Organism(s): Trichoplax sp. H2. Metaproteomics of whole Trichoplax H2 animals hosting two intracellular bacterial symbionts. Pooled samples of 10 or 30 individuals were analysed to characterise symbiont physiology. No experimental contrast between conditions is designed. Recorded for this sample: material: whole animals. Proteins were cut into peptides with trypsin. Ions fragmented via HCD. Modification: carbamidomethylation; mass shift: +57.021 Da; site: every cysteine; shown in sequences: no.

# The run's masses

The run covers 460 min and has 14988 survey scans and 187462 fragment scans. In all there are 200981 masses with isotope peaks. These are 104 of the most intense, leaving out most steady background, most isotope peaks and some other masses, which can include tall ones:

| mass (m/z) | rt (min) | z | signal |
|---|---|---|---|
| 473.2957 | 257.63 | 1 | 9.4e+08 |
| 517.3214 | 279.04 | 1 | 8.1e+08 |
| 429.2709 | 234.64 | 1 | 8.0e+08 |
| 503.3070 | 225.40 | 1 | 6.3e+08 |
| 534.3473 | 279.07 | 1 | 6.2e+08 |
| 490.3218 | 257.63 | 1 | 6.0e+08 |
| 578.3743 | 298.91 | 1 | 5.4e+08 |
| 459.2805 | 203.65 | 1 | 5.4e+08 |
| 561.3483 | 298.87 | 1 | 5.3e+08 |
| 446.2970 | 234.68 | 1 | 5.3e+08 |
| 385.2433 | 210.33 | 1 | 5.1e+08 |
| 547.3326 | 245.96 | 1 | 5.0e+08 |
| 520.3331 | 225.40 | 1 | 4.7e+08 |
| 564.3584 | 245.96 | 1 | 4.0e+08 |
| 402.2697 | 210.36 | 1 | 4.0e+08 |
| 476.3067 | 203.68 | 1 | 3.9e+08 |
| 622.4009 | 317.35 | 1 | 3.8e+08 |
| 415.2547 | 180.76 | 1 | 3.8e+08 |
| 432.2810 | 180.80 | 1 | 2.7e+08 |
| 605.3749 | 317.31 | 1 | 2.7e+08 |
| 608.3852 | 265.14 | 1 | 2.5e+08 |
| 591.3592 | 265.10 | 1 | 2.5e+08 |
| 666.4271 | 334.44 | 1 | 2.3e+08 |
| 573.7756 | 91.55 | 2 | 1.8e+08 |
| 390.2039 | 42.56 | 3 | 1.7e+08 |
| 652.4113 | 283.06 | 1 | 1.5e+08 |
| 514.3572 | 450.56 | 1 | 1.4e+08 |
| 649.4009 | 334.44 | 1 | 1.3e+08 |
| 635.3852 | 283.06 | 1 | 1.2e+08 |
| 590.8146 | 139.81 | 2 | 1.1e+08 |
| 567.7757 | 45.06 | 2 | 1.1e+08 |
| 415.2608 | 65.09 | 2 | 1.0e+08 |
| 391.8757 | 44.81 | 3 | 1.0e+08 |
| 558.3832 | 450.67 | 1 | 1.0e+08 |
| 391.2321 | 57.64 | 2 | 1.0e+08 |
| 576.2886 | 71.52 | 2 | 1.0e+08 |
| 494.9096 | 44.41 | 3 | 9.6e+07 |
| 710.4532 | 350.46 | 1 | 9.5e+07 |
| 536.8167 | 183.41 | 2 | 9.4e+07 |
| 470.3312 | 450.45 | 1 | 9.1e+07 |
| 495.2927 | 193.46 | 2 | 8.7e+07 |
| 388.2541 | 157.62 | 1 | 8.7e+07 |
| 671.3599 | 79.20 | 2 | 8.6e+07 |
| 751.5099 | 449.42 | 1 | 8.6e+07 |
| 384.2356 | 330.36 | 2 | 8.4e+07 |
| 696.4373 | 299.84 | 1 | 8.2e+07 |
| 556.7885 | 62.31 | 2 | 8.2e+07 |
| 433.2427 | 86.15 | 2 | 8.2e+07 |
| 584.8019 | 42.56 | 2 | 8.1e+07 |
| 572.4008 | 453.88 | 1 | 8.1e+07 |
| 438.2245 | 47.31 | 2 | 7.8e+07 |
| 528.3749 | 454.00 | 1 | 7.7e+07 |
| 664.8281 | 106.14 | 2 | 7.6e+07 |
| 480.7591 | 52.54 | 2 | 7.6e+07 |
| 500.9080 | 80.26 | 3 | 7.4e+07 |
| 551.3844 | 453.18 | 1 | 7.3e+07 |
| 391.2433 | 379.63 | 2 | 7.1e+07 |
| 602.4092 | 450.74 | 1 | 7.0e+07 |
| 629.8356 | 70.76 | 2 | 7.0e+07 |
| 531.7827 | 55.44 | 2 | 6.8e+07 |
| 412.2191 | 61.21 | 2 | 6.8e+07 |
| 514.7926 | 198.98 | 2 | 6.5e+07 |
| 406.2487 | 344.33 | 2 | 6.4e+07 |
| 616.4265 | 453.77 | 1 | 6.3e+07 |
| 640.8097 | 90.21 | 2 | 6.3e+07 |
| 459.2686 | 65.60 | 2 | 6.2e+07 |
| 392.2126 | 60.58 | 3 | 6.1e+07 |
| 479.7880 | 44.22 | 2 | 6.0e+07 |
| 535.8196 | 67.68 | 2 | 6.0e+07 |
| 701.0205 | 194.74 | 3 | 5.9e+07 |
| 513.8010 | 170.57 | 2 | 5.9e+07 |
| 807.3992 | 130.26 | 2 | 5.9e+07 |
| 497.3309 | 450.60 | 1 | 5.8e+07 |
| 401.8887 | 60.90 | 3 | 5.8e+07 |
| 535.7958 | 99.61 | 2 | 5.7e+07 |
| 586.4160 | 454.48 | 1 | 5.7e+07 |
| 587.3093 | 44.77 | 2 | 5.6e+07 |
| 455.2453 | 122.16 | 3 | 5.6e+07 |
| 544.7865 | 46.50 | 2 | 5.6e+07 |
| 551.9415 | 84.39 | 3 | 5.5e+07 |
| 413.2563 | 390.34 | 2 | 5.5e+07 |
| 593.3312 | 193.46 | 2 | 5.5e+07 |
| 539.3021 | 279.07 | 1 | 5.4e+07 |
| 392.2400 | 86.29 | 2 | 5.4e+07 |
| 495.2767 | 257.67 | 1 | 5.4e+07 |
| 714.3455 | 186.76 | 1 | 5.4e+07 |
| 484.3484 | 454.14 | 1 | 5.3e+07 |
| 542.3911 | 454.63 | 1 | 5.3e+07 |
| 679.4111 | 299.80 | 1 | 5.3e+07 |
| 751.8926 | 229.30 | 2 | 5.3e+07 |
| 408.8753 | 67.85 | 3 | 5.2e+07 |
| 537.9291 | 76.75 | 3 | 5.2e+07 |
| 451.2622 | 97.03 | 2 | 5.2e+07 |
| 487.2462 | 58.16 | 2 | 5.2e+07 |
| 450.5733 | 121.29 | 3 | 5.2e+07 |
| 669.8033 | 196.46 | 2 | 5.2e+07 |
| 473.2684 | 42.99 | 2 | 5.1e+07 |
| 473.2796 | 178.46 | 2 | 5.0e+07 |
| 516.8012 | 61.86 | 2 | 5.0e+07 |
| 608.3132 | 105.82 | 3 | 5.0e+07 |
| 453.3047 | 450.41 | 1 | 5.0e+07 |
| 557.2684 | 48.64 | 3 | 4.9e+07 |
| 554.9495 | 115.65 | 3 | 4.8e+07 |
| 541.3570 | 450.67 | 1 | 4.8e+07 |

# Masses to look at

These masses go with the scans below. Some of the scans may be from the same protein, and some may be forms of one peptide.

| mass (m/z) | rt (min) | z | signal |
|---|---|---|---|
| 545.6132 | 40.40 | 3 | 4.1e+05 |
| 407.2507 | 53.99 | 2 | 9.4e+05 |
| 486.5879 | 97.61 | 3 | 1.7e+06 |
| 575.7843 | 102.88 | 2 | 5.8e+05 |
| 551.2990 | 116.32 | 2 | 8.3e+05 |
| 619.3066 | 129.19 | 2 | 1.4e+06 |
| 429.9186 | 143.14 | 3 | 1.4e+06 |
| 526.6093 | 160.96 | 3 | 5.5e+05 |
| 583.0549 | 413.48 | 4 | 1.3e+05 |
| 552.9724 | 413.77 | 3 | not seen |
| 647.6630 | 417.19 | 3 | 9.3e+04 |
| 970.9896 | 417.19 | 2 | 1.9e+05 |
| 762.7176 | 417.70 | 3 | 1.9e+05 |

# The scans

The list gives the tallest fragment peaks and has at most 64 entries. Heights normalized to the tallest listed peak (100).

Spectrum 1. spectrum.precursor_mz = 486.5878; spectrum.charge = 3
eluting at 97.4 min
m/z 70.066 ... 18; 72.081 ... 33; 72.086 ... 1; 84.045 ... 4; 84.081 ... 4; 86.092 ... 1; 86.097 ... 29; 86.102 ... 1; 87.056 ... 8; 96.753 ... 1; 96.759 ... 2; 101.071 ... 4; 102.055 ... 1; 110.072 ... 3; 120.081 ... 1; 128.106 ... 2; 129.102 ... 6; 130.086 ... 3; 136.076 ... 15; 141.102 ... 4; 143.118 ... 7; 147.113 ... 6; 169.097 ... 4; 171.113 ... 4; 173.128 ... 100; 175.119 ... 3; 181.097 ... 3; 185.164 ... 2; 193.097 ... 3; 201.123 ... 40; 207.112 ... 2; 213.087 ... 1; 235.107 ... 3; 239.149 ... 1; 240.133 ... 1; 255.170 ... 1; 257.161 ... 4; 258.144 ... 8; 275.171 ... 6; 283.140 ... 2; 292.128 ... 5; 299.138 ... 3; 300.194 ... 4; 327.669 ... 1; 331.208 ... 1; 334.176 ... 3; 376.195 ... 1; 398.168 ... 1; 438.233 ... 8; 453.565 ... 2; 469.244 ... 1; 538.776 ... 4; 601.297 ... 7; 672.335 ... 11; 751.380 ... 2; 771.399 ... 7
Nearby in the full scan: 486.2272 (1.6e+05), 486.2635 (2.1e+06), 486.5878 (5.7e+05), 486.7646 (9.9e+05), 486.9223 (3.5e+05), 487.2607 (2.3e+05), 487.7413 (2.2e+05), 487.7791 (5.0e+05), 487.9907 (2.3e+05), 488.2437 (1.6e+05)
Interpretation: VPANPDLPHADGVR
How sure: 90%
Protein: SWI/SNF-related matrix-associated actin-dependent regulator of chromatin subfamily A member 5 (TRIADDRAFT_60972, B3S9N7, Trichoplax adhaerens)
Peak annotations: 175.119 (y1), 331.208 (y3), 327.669 (y6++), 751.380 (y7), 376.195 (y7++), 538.776 (y10++), 453.565 (y13+++), 257.161 (y2-NH3), 283.140 (int. PAN), 398.168 (int. ANPD), 70.066 (immonium P), 72.081 (immonium V), 86.097 (immonium L/I), 87.056 (immonium N), 110.072 (immonium H)
Probably co-isolated: SLVAYYQK, 2+, precursor 486.26. Ions: 147.113 (y1), 201.123 (b2), 275.171 (y2), 438.233 (y3), 601.297 (y4), 672.335 (y5), 771.399 (y6)

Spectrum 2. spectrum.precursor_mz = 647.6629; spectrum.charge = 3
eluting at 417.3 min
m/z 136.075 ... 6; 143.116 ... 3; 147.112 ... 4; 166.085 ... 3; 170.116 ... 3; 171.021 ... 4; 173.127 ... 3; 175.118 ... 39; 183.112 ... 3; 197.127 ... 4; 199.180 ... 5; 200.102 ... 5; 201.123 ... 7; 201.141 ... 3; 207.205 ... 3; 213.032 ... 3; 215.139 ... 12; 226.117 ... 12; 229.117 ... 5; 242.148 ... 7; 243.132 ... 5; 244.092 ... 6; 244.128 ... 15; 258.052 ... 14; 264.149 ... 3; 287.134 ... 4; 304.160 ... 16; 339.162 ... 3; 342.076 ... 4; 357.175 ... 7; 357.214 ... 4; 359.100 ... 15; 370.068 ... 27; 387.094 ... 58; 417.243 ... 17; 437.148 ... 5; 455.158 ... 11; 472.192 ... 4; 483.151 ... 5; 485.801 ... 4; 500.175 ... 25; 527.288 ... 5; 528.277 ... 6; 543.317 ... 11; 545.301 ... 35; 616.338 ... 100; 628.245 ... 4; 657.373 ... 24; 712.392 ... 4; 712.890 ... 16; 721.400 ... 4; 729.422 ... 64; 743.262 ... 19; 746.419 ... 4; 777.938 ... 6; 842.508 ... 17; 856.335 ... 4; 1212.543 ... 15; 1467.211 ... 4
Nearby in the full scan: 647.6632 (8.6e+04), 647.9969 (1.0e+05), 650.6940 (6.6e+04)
Interpretation: CN(-nh3)ELQDIDKILAQIER
How sure: 75%
Protein: SWI/SNF-related matrix-associated actin-dependent regulator of chromatin subfamily A member 5 (TRIADDRAFT_60972, B3S9N7, Trichoplax adhaerens), if the peptide is right
Peak annotations: 175.118 (y1), 304.160 (y2), 417.243 (y3), 545.301 (y4), 616.338 (y5), 729.422 (y6), 842.508 (y7), 485.801 (y8++), 543.317 (y9++), 657.373 (y11++), 721.400 (y12++), 777.938 (y13++), 258.052 (b2), 387.094 (b3), 500.175 (b4), 743.262 (b6), 856.335 (b7), 1212.543 (b10), 287.134 (y2-NH3), 527.288 (y4-H2O), 528.277 (y4-NH3), 264.149 (y4-H2O++), 712.392 (y6-NH3), 712.890 (y12-NH3++), 370.068 (b3-NH3), 483.151 (b4-NH3), 359.100 (a3), 200.102 (int. AQ), 201.123 (int. DI-CO), 215.139 (int. EL-CO), 229.117 (int. DI), 242.148 (int. LQ), 243.132 (int. EL), 244.092 (int. QD), 244.128 (int. DK), 357.175 (int. LQD), 357.214 (int. IDK)

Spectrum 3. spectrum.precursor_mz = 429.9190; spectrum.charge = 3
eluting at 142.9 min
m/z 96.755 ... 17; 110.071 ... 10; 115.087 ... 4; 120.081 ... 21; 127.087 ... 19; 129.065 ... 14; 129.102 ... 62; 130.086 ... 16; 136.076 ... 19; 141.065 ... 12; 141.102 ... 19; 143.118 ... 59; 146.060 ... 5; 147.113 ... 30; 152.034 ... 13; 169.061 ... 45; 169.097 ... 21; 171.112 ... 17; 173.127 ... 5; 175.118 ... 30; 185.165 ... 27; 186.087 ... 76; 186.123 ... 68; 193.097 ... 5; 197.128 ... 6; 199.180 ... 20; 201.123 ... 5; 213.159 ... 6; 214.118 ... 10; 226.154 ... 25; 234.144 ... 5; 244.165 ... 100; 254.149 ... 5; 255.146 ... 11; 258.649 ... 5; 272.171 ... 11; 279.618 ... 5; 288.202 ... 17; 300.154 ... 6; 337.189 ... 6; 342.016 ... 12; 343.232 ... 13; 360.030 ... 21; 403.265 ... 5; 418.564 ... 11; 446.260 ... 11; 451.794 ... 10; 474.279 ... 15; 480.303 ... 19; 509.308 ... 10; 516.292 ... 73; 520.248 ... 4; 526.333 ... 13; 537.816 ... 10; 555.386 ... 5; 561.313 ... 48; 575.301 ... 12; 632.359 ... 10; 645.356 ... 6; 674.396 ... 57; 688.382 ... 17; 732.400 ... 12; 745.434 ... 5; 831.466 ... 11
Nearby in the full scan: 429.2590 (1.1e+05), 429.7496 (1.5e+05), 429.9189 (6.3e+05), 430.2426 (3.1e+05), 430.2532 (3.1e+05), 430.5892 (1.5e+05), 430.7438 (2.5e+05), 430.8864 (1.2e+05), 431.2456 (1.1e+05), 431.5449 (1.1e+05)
Interpretation: NVDGPHLVIVPK
How sure: 99%
Protein: SWI/SNF-related matrix-associated actin-dependent regulator of chromatin subfamily A member 5 (TRIADDRAFT_60972, B3S9N7, Trichoplax adhaerens)
Peak annotations: 147.113 (y1), 244.165 (y2), 343.232 (y3), 555.386 (y5), 403.265 (y7++), 451.794 (y8++), 480.303 (y9++), 537.816 (y10++), 214.118 (b2), 129.102 (y1-H2O), 130.086 (y1-NH3), 226.154 (y2-H2O), 186.123 (a2), 110.071 (immonium H)

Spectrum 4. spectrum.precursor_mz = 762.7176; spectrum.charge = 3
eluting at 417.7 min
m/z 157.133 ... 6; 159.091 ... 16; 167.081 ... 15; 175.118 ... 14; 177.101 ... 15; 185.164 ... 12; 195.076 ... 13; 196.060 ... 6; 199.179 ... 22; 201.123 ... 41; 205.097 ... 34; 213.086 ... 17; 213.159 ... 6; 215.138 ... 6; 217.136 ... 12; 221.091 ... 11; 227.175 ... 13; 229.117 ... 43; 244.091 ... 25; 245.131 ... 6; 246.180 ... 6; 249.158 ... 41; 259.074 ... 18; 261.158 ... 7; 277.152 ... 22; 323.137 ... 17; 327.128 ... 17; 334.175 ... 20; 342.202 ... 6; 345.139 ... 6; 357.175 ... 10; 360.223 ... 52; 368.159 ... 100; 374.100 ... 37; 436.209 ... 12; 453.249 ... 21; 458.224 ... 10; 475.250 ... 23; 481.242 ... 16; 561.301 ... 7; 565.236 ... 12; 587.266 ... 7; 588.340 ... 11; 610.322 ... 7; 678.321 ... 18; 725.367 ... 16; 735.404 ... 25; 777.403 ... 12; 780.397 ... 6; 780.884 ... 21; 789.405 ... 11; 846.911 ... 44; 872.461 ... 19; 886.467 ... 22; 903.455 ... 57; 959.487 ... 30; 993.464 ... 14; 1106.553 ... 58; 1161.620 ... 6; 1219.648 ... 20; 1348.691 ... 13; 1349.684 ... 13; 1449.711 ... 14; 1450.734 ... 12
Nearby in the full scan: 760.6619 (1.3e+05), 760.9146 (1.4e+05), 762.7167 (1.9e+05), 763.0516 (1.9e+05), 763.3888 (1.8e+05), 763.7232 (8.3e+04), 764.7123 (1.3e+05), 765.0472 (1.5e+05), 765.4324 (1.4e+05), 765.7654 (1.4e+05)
Interpretation: FGYLLDQTEIFSHFIDGGVK
How sure: 99%
Protein: SWI/SNF-related matrix-associated actin-dependent regulator of chromatin subfamily A member 5 (TRIADDRAFT_60972, B3S9N7, Trichoplax adhaerens)
Peak annotations: 246.180 (y2), 360.223 (y4), 475.250 (y5), 588.340 (y6), 735.404 (y7), 872.461 (y8), 959.487 (y9), 1106.553 (y10), 1219.648 (y11), 610.322 (y11++), 1348.691 (y12), 1449.711 (y13), 725.367 (y13++), 789.405 (y14++), 846.911 (y15++), 903.455 (y16++), 205.097 (b2), 368.159 (b3), 481.242 (b4), 458.224 (y5-NH3), 780.397 (y14-H2O++), 780.884 (y14-NH3++), 177.101 (a2), 453.249 (a4), 199.179 (int. LL-CO), 201.123 (int. LD-CO), 221.091 (int. GY), 227.175 (int. LL), 229.117 (int. LD), 244.091 (int. DQ), 249.158 (int. YL-CO), 261.158 (int. IF), 277.152 (int. YL), 327.128 (int. DQT-H2O), 334.175 (int. GYL), 342.202 (int. LLD), 345.139 (int. DQT), 357.175 (int. LDQ), 1349.684 (y12 isotope)

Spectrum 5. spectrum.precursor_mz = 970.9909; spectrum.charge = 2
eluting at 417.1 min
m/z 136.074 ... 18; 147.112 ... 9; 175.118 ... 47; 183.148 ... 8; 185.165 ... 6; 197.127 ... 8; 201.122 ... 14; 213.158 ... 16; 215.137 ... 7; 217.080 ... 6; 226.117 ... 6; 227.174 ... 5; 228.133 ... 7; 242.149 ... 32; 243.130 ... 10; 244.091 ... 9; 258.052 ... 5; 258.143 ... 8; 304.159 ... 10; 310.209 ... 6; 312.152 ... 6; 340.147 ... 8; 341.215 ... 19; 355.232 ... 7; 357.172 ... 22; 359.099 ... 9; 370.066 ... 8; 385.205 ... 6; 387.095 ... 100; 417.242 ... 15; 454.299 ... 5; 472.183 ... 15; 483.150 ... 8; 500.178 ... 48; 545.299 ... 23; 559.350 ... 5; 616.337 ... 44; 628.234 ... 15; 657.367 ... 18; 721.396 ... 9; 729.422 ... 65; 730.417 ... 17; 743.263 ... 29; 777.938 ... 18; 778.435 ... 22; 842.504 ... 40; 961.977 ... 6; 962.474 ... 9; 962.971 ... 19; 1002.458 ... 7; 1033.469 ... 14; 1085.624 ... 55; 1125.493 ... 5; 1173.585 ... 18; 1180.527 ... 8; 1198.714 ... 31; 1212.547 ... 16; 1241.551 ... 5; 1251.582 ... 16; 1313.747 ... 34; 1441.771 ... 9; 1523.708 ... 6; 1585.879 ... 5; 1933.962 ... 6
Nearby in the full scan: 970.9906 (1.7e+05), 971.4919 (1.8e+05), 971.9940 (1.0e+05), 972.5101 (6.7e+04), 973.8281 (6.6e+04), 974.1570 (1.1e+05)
Interpretation: CN(-nh3)ELQDIDKILAQIER
How sure: 75%
Protein: SWI/SNF-related matrix-associated actin-dependent regulator of chromatin subfamily A member 5 (TRIADDRAFT_60972, B3S9N7, Trichoplax adhaerens), if the peptide is right
Peak annotations: 175.118 (y1), 304.159 (y2), 417.242 (y3), 545.299 (y4), 616.337 (y5), 729.422 (y6), 842.504 (y7), 1085.624 (y9), 1198.714 (y10), 1313.747 (y11), 657.367 (y11++), 1441.771 (y12), 721.396 (y12++), 777.938 (y13++), 258.052 (b2), 387.095 (b3), 500.178 (b4), 628.234 (b5), 743.263 (b6), 1212.547 (b10), 370.066 (b3-NH3), 483.150 (b4-NH3), 359.099 (a3), 472.183 (a4), 961.977 (prec-H2O++), 962.474 (prec-NH3++), 215.137 (int. EL-CO), 227.174 (int. IL), 242.149 (int. LQ), 243.130 (int. EL), 244.091 (int. QD), 340.147 (int. N(-nh3)EL), 357.172 (int. LQD), 778.435 (y13++ isotope), 962.971 (prec-NH3++ isotope)

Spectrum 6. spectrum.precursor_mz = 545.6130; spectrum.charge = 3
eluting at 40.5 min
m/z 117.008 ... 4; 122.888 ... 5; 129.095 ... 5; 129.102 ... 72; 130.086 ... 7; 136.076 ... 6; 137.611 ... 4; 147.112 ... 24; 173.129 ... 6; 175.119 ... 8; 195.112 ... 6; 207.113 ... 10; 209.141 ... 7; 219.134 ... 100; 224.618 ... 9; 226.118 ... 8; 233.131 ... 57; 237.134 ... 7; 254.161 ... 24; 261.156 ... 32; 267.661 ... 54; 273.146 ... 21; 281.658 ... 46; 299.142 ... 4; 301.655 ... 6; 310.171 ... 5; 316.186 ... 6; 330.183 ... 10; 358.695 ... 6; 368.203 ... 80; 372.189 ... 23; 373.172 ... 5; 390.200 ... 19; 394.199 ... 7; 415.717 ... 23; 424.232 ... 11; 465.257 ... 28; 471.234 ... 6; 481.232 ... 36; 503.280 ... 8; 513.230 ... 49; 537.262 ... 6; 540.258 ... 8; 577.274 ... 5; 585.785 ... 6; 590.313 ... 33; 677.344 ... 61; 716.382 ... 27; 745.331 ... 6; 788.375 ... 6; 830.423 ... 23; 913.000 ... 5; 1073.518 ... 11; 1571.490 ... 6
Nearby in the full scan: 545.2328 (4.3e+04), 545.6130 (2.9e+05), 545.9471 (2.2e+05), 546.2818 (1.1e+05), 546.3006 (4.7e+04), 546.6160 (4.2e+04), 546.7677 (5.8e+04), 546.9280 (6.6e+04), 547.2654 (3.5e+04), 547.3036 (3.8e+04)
Interpretation: PRNPPPGNQSSIENK
How sure: 99%
Protein: SWI/SNF-related matrix-associated actin-dependent regulator of chromatin subfamily A member 5 (TRIADDRAFT_60972, B3S9N7, Trichoplax adhaerens)
Peak annotations: 147.112 (y1), 261.156 (y2), 390.200 (y3), 503.280 (y4), 590.313 (y5), 677.344 (y6), 1073.518 (y10), 537.262 (y10++), 585.785 (y11++), 254.161 (b2), 368.203 (b3), 465.257 (b4), 233.131 (b4++), 281.658 (b5++), 330.183 (b6++), 716.382 (b7), 358.695 (b7++), 830.423 (b8), 415.717 (b8++), 129.102 (y1-H2O), 130.086 (y1-NH3), 372.189 (y3-H2O), 373.172 (y3-NH3), 788.375 (y7-NH3), 394.199 (y7-H2O++), 577.274 (y11-NH3++), 237.134 (b2-NH3), 224.618 (b4-NH3++), 273.146 (b5-NH3++), 471.234 (b9-NH3++), 195.112 (int. PP)

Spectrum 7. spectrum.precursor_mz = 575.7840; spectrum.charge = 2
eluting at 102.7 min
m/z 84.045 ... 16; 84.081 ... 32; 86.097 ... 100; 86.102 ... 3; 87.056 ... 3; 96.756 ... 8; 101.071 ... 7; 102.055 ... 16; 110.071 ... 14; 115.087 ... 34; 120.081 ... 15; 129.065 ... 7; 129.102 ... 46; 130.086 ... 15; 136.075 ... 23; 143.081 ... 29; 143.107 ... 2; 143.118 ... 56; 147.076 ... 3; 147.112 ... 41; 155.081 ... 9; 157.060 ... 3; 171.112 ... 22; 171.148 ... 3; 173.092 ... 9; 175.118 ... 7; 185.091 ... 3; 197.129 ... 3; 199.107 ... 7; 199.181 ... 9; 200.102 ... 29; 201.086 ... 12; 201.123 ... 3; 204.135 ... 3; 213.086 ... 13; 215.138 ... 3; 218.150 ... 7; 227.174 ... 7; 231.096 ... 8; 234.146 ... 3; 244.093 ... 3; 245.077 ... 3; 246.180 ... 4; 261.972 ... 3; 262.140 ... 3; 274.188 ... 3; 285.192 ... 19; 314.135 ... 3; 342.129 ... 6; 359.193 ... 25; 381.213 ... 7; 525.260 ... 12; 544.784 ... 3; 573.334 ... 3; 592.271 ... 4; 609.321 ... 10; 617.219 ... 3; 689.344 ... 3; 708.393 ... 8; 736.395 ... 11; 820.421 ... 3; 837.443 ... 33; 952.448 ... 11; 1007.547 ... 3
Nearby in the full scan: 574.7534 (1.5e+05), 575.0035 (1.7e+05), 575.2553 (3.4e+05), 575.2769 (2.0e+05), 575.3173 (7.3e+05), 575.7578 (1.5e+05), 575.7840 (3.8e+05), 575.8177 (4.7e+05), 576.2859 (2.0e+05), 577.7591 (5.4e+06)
Interpretation: TPDEVVEYAK
How sure: 99%
Protein: SWI/SNF-related matrix-associated actin-dependent regulator of chromatin subfamily A member 5 (TRIADDRAFT_60972, B3S9N7, Trichoplax adhaerens)
Peak annotations: 147.112 (y1), 218.150 (y2), 381.213 (y3), 609.321 (y5), 708.393 (y6), 837.443 (y7), 952.448 (y8), 525.260 (y9++), 199.107 (b2), 314.135 (b3), 129.102 (y1-H2O), 130.086 (y1-NH3), 201.123 (y2-NH3), 171.112 (a2), 342.129 (int. PDE), 84.045 (immonium E-H2O), 84.081 (immonium K-NH3), 102.055 (immonium E), 136.075 (immonium Y)

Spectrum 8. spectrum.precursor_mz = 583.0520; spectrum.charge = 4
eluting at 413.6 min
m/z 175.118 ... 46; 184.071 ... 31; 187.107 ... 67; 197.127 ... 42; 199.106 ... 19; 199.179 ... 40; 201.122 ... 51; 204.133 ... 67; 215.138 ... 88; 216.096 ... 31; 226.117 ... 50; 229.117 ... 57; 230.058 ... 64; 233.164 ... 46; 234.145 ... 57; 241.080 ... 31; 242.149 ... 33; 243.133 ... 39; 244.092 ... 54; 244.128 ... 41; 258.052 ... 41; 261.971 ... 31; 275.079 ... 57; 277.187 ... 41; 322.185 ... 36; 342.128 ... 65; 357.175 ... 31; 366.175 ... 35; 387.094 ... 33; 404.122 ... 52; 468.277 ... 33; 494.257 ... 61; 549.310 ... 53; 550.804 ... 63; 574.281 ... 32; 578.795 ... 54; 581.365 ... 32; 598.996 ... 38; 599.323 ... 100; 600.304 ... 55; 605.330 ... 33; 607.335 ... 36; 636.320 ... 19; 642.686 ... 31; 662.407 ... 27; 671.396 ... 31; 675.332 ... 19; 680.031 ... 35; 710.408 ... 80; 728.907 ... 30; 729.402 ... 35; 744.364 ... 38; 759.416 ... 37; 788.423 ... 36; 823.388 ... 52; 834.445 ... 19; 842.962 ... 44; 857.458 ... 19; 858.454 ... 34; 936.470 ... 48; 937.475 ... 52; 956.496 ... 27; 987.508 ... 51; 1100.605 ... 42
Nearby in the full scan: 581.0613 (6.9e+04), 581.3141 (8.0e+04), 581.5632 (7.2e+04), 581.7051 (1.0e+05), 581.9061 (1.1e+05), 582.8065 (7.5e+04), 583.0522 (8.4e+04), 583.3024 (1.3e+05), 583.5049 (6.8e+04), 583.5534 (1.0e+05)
Interpretation: CNELQDIDKILAQIERGEGK
How sure: 99%
Protein: SWI/SNF-related matrix-associated actin-dependent regulator of chromatin subfamily A member 5 (TRIADDRAFT_60972, B3S9N7, Trichoplax adhaerens)
Peak annotations: 204.133 (y2), 675.332 (y6), 788.423 (y7), 987.508 (y9), 494.257 (y9++), 1100.605 (y10), 550.804 (y10++), 671.396 (y12++), 728.907 (y13++), 842.962 (y15++), 642.686 (y17+++), 275.079 (b2), 404.122 (b3), 187.107 (y2-NH3), 834.445 (y15-NH3++), 258.052 (b2-NH3), 387.094 (b3-NH3), 578.795 (prec-NH3++++), 244.092 (int. GEG), 357.175 (int. NEL)

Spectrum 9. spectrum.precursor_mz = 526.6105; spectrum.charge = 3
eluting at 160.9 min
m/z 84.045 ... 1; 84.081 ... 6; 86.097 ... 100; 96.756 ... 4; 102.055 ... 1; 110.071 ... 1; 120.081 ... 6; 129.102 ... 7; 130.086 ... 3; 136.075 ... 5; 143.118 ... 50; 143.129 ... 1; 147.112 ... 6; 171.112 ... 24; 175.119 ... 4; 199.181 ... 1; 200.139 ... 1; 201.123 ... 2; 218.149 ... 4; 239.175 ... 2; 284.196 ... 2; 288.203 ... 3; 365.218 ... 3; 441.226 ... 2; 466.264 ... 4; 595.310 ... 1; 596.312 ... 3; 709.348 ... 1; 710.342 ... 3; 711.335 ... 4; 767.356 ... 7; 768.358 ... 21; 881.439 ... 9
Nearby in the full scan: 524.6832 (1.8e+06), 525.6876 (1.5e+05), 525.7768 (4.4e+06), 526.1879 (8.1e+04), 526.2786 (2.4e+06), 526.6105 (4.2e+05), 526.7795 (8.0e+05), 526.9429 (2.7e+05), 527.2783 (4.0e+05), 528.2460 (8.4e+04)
Interpretation: LGIDKENVYEELR
How sure: 90%
Protein: SWI/SNF-related matrix-associated actin-dependent regulator of chromatin subfamily A member 5 (TRIADDRAFT_60972, B3S9N7, Trichoplax adhaerens)
Peak annotations: 175.119 (y1), 288.203 (y2), 709.348 (y5), 171.112 (b2), 284.196 (b3), 143.118 (a2), 84.045 (immonium E-H2O), 84.081 (immonium K-NH3), 86.097 (immonium L/I), 102.055 (immonium E), 136.075 (immonium Y)
Probably co-isolated: GLLGDETFAK, 2+, precursor 525.78. Ions: 147.112 (y1), 218.149 (y2), 365.218 (y3), 466.264 (y4), 595.310 (y5), 767.356 (y7)

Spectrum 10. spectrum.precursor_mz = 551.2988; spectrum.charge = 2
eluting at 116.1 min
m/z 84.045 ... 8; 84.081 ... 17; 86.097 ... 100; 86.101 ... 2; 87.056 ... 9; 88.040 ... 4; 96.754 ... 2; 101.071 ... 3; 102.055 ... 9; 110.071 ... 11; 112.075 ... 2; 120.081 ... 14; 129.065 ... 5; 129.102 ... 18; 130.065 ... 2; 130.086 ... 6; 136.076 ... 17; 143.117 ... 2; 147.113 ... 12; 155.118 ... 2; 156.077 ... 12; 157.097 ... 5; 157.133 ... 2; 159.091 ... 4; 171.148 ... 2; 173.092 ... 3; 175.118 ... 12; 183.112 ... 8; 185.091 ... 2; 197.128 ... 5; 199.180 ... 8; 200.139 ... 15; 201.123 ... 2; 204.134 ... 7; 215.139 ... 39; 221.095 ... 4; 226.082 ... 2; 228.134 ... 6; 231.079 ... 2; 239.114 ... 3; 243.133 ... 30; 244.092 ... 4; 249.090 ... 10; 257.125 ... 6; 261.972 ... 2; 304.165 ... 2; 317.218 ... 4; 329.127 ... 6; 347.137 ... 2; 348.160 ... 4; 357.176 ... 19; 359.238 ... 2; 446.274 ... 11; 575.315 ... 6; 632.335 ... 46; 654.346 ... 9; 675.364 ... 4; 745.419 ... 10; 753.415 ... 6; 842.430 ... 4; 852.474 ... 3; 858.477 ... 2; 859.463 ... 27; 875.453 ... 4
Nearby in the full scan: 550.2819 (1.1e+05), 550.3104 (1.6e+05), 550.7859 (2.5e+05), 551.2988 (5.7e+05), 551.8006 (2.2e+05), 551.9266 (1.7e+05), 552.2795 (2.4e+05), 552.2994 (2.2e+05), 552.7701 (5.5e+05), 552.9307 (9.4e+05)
Interpretation: LENLGESALR
How sure: 99%
Protein: SWI/SNF-related matrix-associated actin-dependent regulator of chromatin subfamily A member 5 (TRIADDRAFT_60972, B3S9N7, Trichoplax adhaerens)
Peak annotations: 175.118 (y1), 359.238 (y3), 446.274 (y4), 575.315 (y5), 632.335 (y6), 745.419 (y7), 859.463 (y8), 243.133 (b2), 357.176 (b3), 842.430 (y8-NH3), 215.139 (a2), 200.139 (int. NL-CO), 226.082 (int. EN-H2O), 228.134 (int. NL), 244.092 (int. EN), 84.045 (immonium E-H2O), 86.097 (immonium L/I), 87.056 (immonium N), 102.055 (immonium E)

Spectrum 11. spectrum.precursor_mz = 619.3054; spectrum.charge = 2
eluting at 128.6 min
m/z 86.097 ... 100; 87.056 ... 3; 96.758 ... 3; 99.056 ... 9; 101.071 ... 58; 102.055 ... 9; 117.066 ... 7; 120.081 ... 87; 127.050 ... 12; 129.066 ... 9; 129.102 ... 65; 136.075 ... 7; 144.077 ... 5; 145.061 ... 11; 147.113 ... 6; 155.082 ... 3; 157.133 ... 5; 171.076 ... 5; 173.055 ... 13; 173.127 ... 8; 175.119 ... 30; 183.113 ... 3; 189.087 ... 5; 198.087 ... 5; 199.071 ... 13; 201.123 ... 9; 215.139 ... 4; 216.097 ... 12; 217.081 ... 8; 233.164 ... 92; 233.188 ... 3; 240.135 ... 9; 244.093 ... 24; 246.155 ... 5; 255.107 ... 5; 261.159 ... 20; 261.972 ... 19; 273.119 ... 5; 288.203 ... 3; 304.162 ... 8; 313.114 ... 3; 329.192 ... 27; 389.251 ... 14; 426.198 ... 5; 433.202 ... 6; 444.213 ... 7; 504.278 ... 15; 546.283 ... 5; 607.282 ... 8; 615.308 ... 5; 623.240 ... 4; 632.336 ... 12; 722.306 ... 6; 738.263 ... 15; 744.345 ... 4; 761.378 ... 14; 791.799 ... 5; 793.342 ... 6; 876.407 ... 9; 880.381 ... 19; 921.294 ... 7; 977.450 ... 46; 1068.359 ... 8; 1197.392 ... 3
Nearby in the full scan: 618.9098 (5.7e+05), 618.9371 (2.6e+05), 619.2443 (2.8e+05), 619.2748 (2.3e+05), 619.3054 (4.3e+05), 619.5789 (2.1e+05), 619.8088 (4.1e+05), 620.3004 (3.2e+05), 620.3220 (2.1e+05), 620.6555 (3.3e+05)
Interpretation: FITDNTIEER
How sure: 99%
Protein: SWI/SNF-related matrix-associated actin-dependent regulator of chromatin subfamily A member 5 (TRIADDRAFT_60972, B3S9N7, Trichoplax adhaerens)
Peak annotations: 175.119 (y1), 304.162 (y2), 433.202 (y3), 546.283 (y4), 761.378 (y6), 876.407 (y7), 977.450 (y8), 261.159 (b2), 744.345 (y6-NH3), 233.164 (a2), 189.087 (int. TD-CO), 198.087 (int. NT-H2O), 199.071 (int. TD-H2O), 215.139 (int. IT), 216.097 (int. NT), 217.081 (int. TD), 86.097 (immonium L/I), 87.056 (immonium N), 102.055 (immonium E), 120.081 (immonium F)

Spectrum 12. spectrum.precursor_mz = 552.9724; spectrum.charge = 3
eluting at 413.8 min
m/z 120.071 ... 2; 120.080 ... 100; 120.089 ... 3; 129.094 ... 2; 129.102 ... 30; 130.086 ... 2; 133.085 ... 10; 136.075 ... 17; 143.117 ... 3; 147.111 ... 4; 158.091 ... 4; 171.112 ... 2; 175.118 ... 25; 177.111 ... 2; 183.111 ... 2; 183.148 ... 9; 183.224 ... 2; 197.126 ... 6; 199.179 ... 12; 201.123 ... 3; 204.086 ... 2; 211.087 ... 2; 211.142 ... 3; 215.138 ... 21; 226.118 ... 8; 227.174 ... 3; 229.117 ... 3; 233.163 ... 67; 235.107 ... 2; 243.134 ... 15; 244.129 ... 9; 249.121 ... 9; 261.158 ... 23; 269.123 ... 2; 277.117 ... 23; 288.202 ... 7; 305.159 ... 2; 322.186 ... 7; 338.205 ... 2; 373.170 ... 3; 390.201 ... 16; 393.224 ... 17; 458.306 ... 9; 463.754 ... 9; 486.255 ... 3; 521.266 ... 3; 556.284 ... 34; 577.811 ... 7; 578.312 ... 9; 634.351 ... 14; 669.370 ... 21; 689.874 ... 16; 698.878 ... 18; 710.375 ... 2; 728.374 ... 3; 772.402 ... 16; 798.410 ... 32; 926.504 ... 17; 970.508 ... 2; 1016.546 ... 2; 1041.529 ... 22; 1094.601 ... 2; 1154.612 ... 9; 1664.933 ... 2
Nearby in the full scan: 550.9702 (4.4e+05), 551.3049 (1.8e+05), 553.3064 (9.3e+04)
Interpretation: LFELLDKEIYAFR
How sure: 99%
Protein: SWI/SNF-related matrix-associated actin-dependent regulator of chromatin subfamily A member 5 (TRIADDRAFT_60972, B3S9N7, Trichoplax adhaerens)
Peak annotations: 175.118 (y1), 322.186 (y2), 393.224 (y3), 556.284 (y4), 669.370 (y5), 798.410 (y6), 926.504 (y7), 463.754 (y7++), 1041.529 (y8), 521.266 (y8++), 1154.612 (y9), 577.811 (y9++), 634.351 (y10++), 698.878 (y11++), 772.402 (y12++), 261.158 (b2), 390.201 (b3), 158.091 (y1-NH3), 305.159 (y2-NH3), 689.874 (y11-H2O++), 970.508 (b8-H2O), 486.255 (b8-NH3++), 233.163 (a2), 199.179 (int. LL-CO), 201.123 (int. LD-CO), 215.138 (int. EL-CO), 227.174 (int. LL), 229.117 (int. LD), 235.107 (int. YA), 243.134 (int. EL), 244.129 (int. DK), 249.121 (int. FE-CO), 277.117 (int. FE), 373.170 (int. DKE), 120.080 (immonium F), 136.075 (immonium Y), 578.312 (y9++ isotope)

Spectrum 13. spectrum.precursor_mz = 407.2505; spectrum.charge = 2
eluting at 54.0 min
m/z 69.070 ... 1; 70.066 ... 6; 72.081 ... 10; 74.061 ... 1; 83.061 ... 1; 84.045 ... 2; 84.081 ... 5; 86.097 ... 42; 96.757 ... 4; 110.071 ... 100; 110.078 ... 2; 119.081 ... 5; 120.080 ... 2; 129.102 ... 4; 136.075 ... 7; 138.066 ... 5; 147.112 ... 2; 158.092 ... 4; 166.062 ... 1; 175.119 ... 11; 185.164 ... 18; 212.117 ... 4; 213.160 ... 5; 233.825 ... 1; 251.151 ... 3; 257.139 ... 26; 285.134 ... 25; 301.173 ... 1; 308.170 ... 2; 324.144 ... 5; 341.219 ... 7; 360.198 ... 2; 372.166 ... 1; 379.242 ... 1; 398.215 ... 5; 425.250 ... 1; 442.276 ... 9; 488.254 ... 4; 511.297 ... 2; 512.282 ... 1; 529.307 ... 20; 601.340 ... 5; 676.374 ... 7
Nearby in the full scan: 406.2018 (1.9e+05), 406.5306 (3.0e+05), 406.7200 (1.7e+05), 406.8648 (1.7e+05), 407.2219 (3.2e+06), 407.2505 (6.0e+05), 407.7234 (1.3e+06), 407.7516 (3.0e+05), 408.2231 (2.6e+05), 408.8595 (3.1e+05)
Interpretation: IVIQQGR
How sure: 90%
Protein: SWI/SNF-related matrix-associated actin-dependent regulator of chromatin subfamily A member 5 (TRIADDRAFT_60972, B3S9N7, Trichoplax adhaerens)
Peak annotations: 175.119 (y1), 360.198 (y3), 488.254 (y4), 601.340 (y5), 301.173 (y5++), 213.160 (b2), 158.092 (y1-NH3), 185.164 (a2), 341.219 (int. VIQ), 72.081 (immonium V), 84.045 (immonium Q-NH3), 86.097 (immonium L/I)
Probably co-isolated: HFSPGLR, 2+, precursor 407.22. Ions: 285.134 (b2), 372.166 (b3), 442.276 (y4), 529.307 (y5), 676.374 (y6)

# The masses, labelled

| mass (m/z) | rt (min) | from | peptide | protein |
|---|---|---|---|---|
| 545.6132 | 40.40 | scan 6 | PRNPPPGNQSSIENK | SWI/SNF-related matrix-associated actin-dependent regulator of chromatin subfamily A member 5 (B3S9N7) |
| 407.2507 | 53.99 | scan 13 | IVIQQGR | SWI/SNF-related matrix-associated actin-dependent regulator of chromatin subfamily A member 5 (B3S9N7) |
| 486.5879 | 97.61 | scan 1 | VPANPDLPHADGVR | SWI/SNF-related matrix-associated actin-dependent regulator of chromatin subfamily A member 5 (B3S9N7) |
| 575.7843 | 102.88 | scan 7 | TPDEVVEYAK | SWI/SNF-related matrix-associated actin-dependent regulator of chromatin subfamily A member 5 (B3S9N7) |
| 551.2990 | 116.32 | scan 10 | LENLGESALR | SWI/SNF-related matrix-associated actin-dependent regulator of chromatin subfamily A member 5 (B3S9N7) |
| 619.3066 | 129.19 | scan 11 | FITDNTIEER | SWI/SNF-related matrix-associated actin-dependent regulator of chromatin subfamily A member 5 (B3S9N7) |
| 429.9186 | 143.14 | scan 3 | NVDGPHLVIVPK | SWI/SNF-related matrix-associated actin-dependent regulator of chromatin subfamily A member 5 (B3S9N7) |
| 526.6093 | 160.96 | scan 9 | LGIDKENVYEELR | SWI/SNF-related matrix-associated actin-dependent regulator of chromatin subfamily A member 5 (B3S9N7) |
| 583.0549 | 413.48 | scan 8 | CNELQDIDKILAQIERGEGK | SWI/SNF-related matrix-associated actin-dependent regulator of chromatin subfamily A member 5 (B3S9N7) |
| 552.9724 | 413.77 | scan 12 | LFELLDKEIYAFR | SWI/SNF-related matrix-associated actin-dependent regulator of chromatin subfamily A member 5 (B3S9N7) |
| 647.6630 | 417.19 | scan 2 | CN(-nh3)ELQDIDKILAQIER (uncertain) | SWI/SNF-related matrix-associated actin-dependent regulator of chromatin subfamily A member 5 (B3S9N7), if the peptide is right |
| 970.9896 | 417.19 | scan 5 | CN(-nh3)ELQDIDKILAQIER (uncertain) | SWI/SNF-related matrix-associated actin-dependent regulator of chromatin subfamily A member 5 (B3S9N7), if the peptide is right |
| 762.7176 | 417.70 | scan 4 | FGYLLDQTEIFSHFIDGGVK | SWI/SNF-related matrix-associated actin-dependent regulator of chromatin subfamily A member 5 (B3S9N7) |

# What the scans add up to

- Scans 1, 3, 4, 6, 7, 8, 9, 10, 11, 12 and 13: 11 peptides of SWI/SNF-related matrix-associated actin-dependent regulator of chromatin subfamily A member 5 (TRIADDRAFT_60972, B3S9N7, Trichoplax adhaerens). These scans cover residues 2-16, 47-66, 171-182, 551-560, 574-580, 635-644, 725-737, 744-757, 822-831, 837-856 and 908-920 of its 1002 residues. Scans 2 and 5 may belong here too.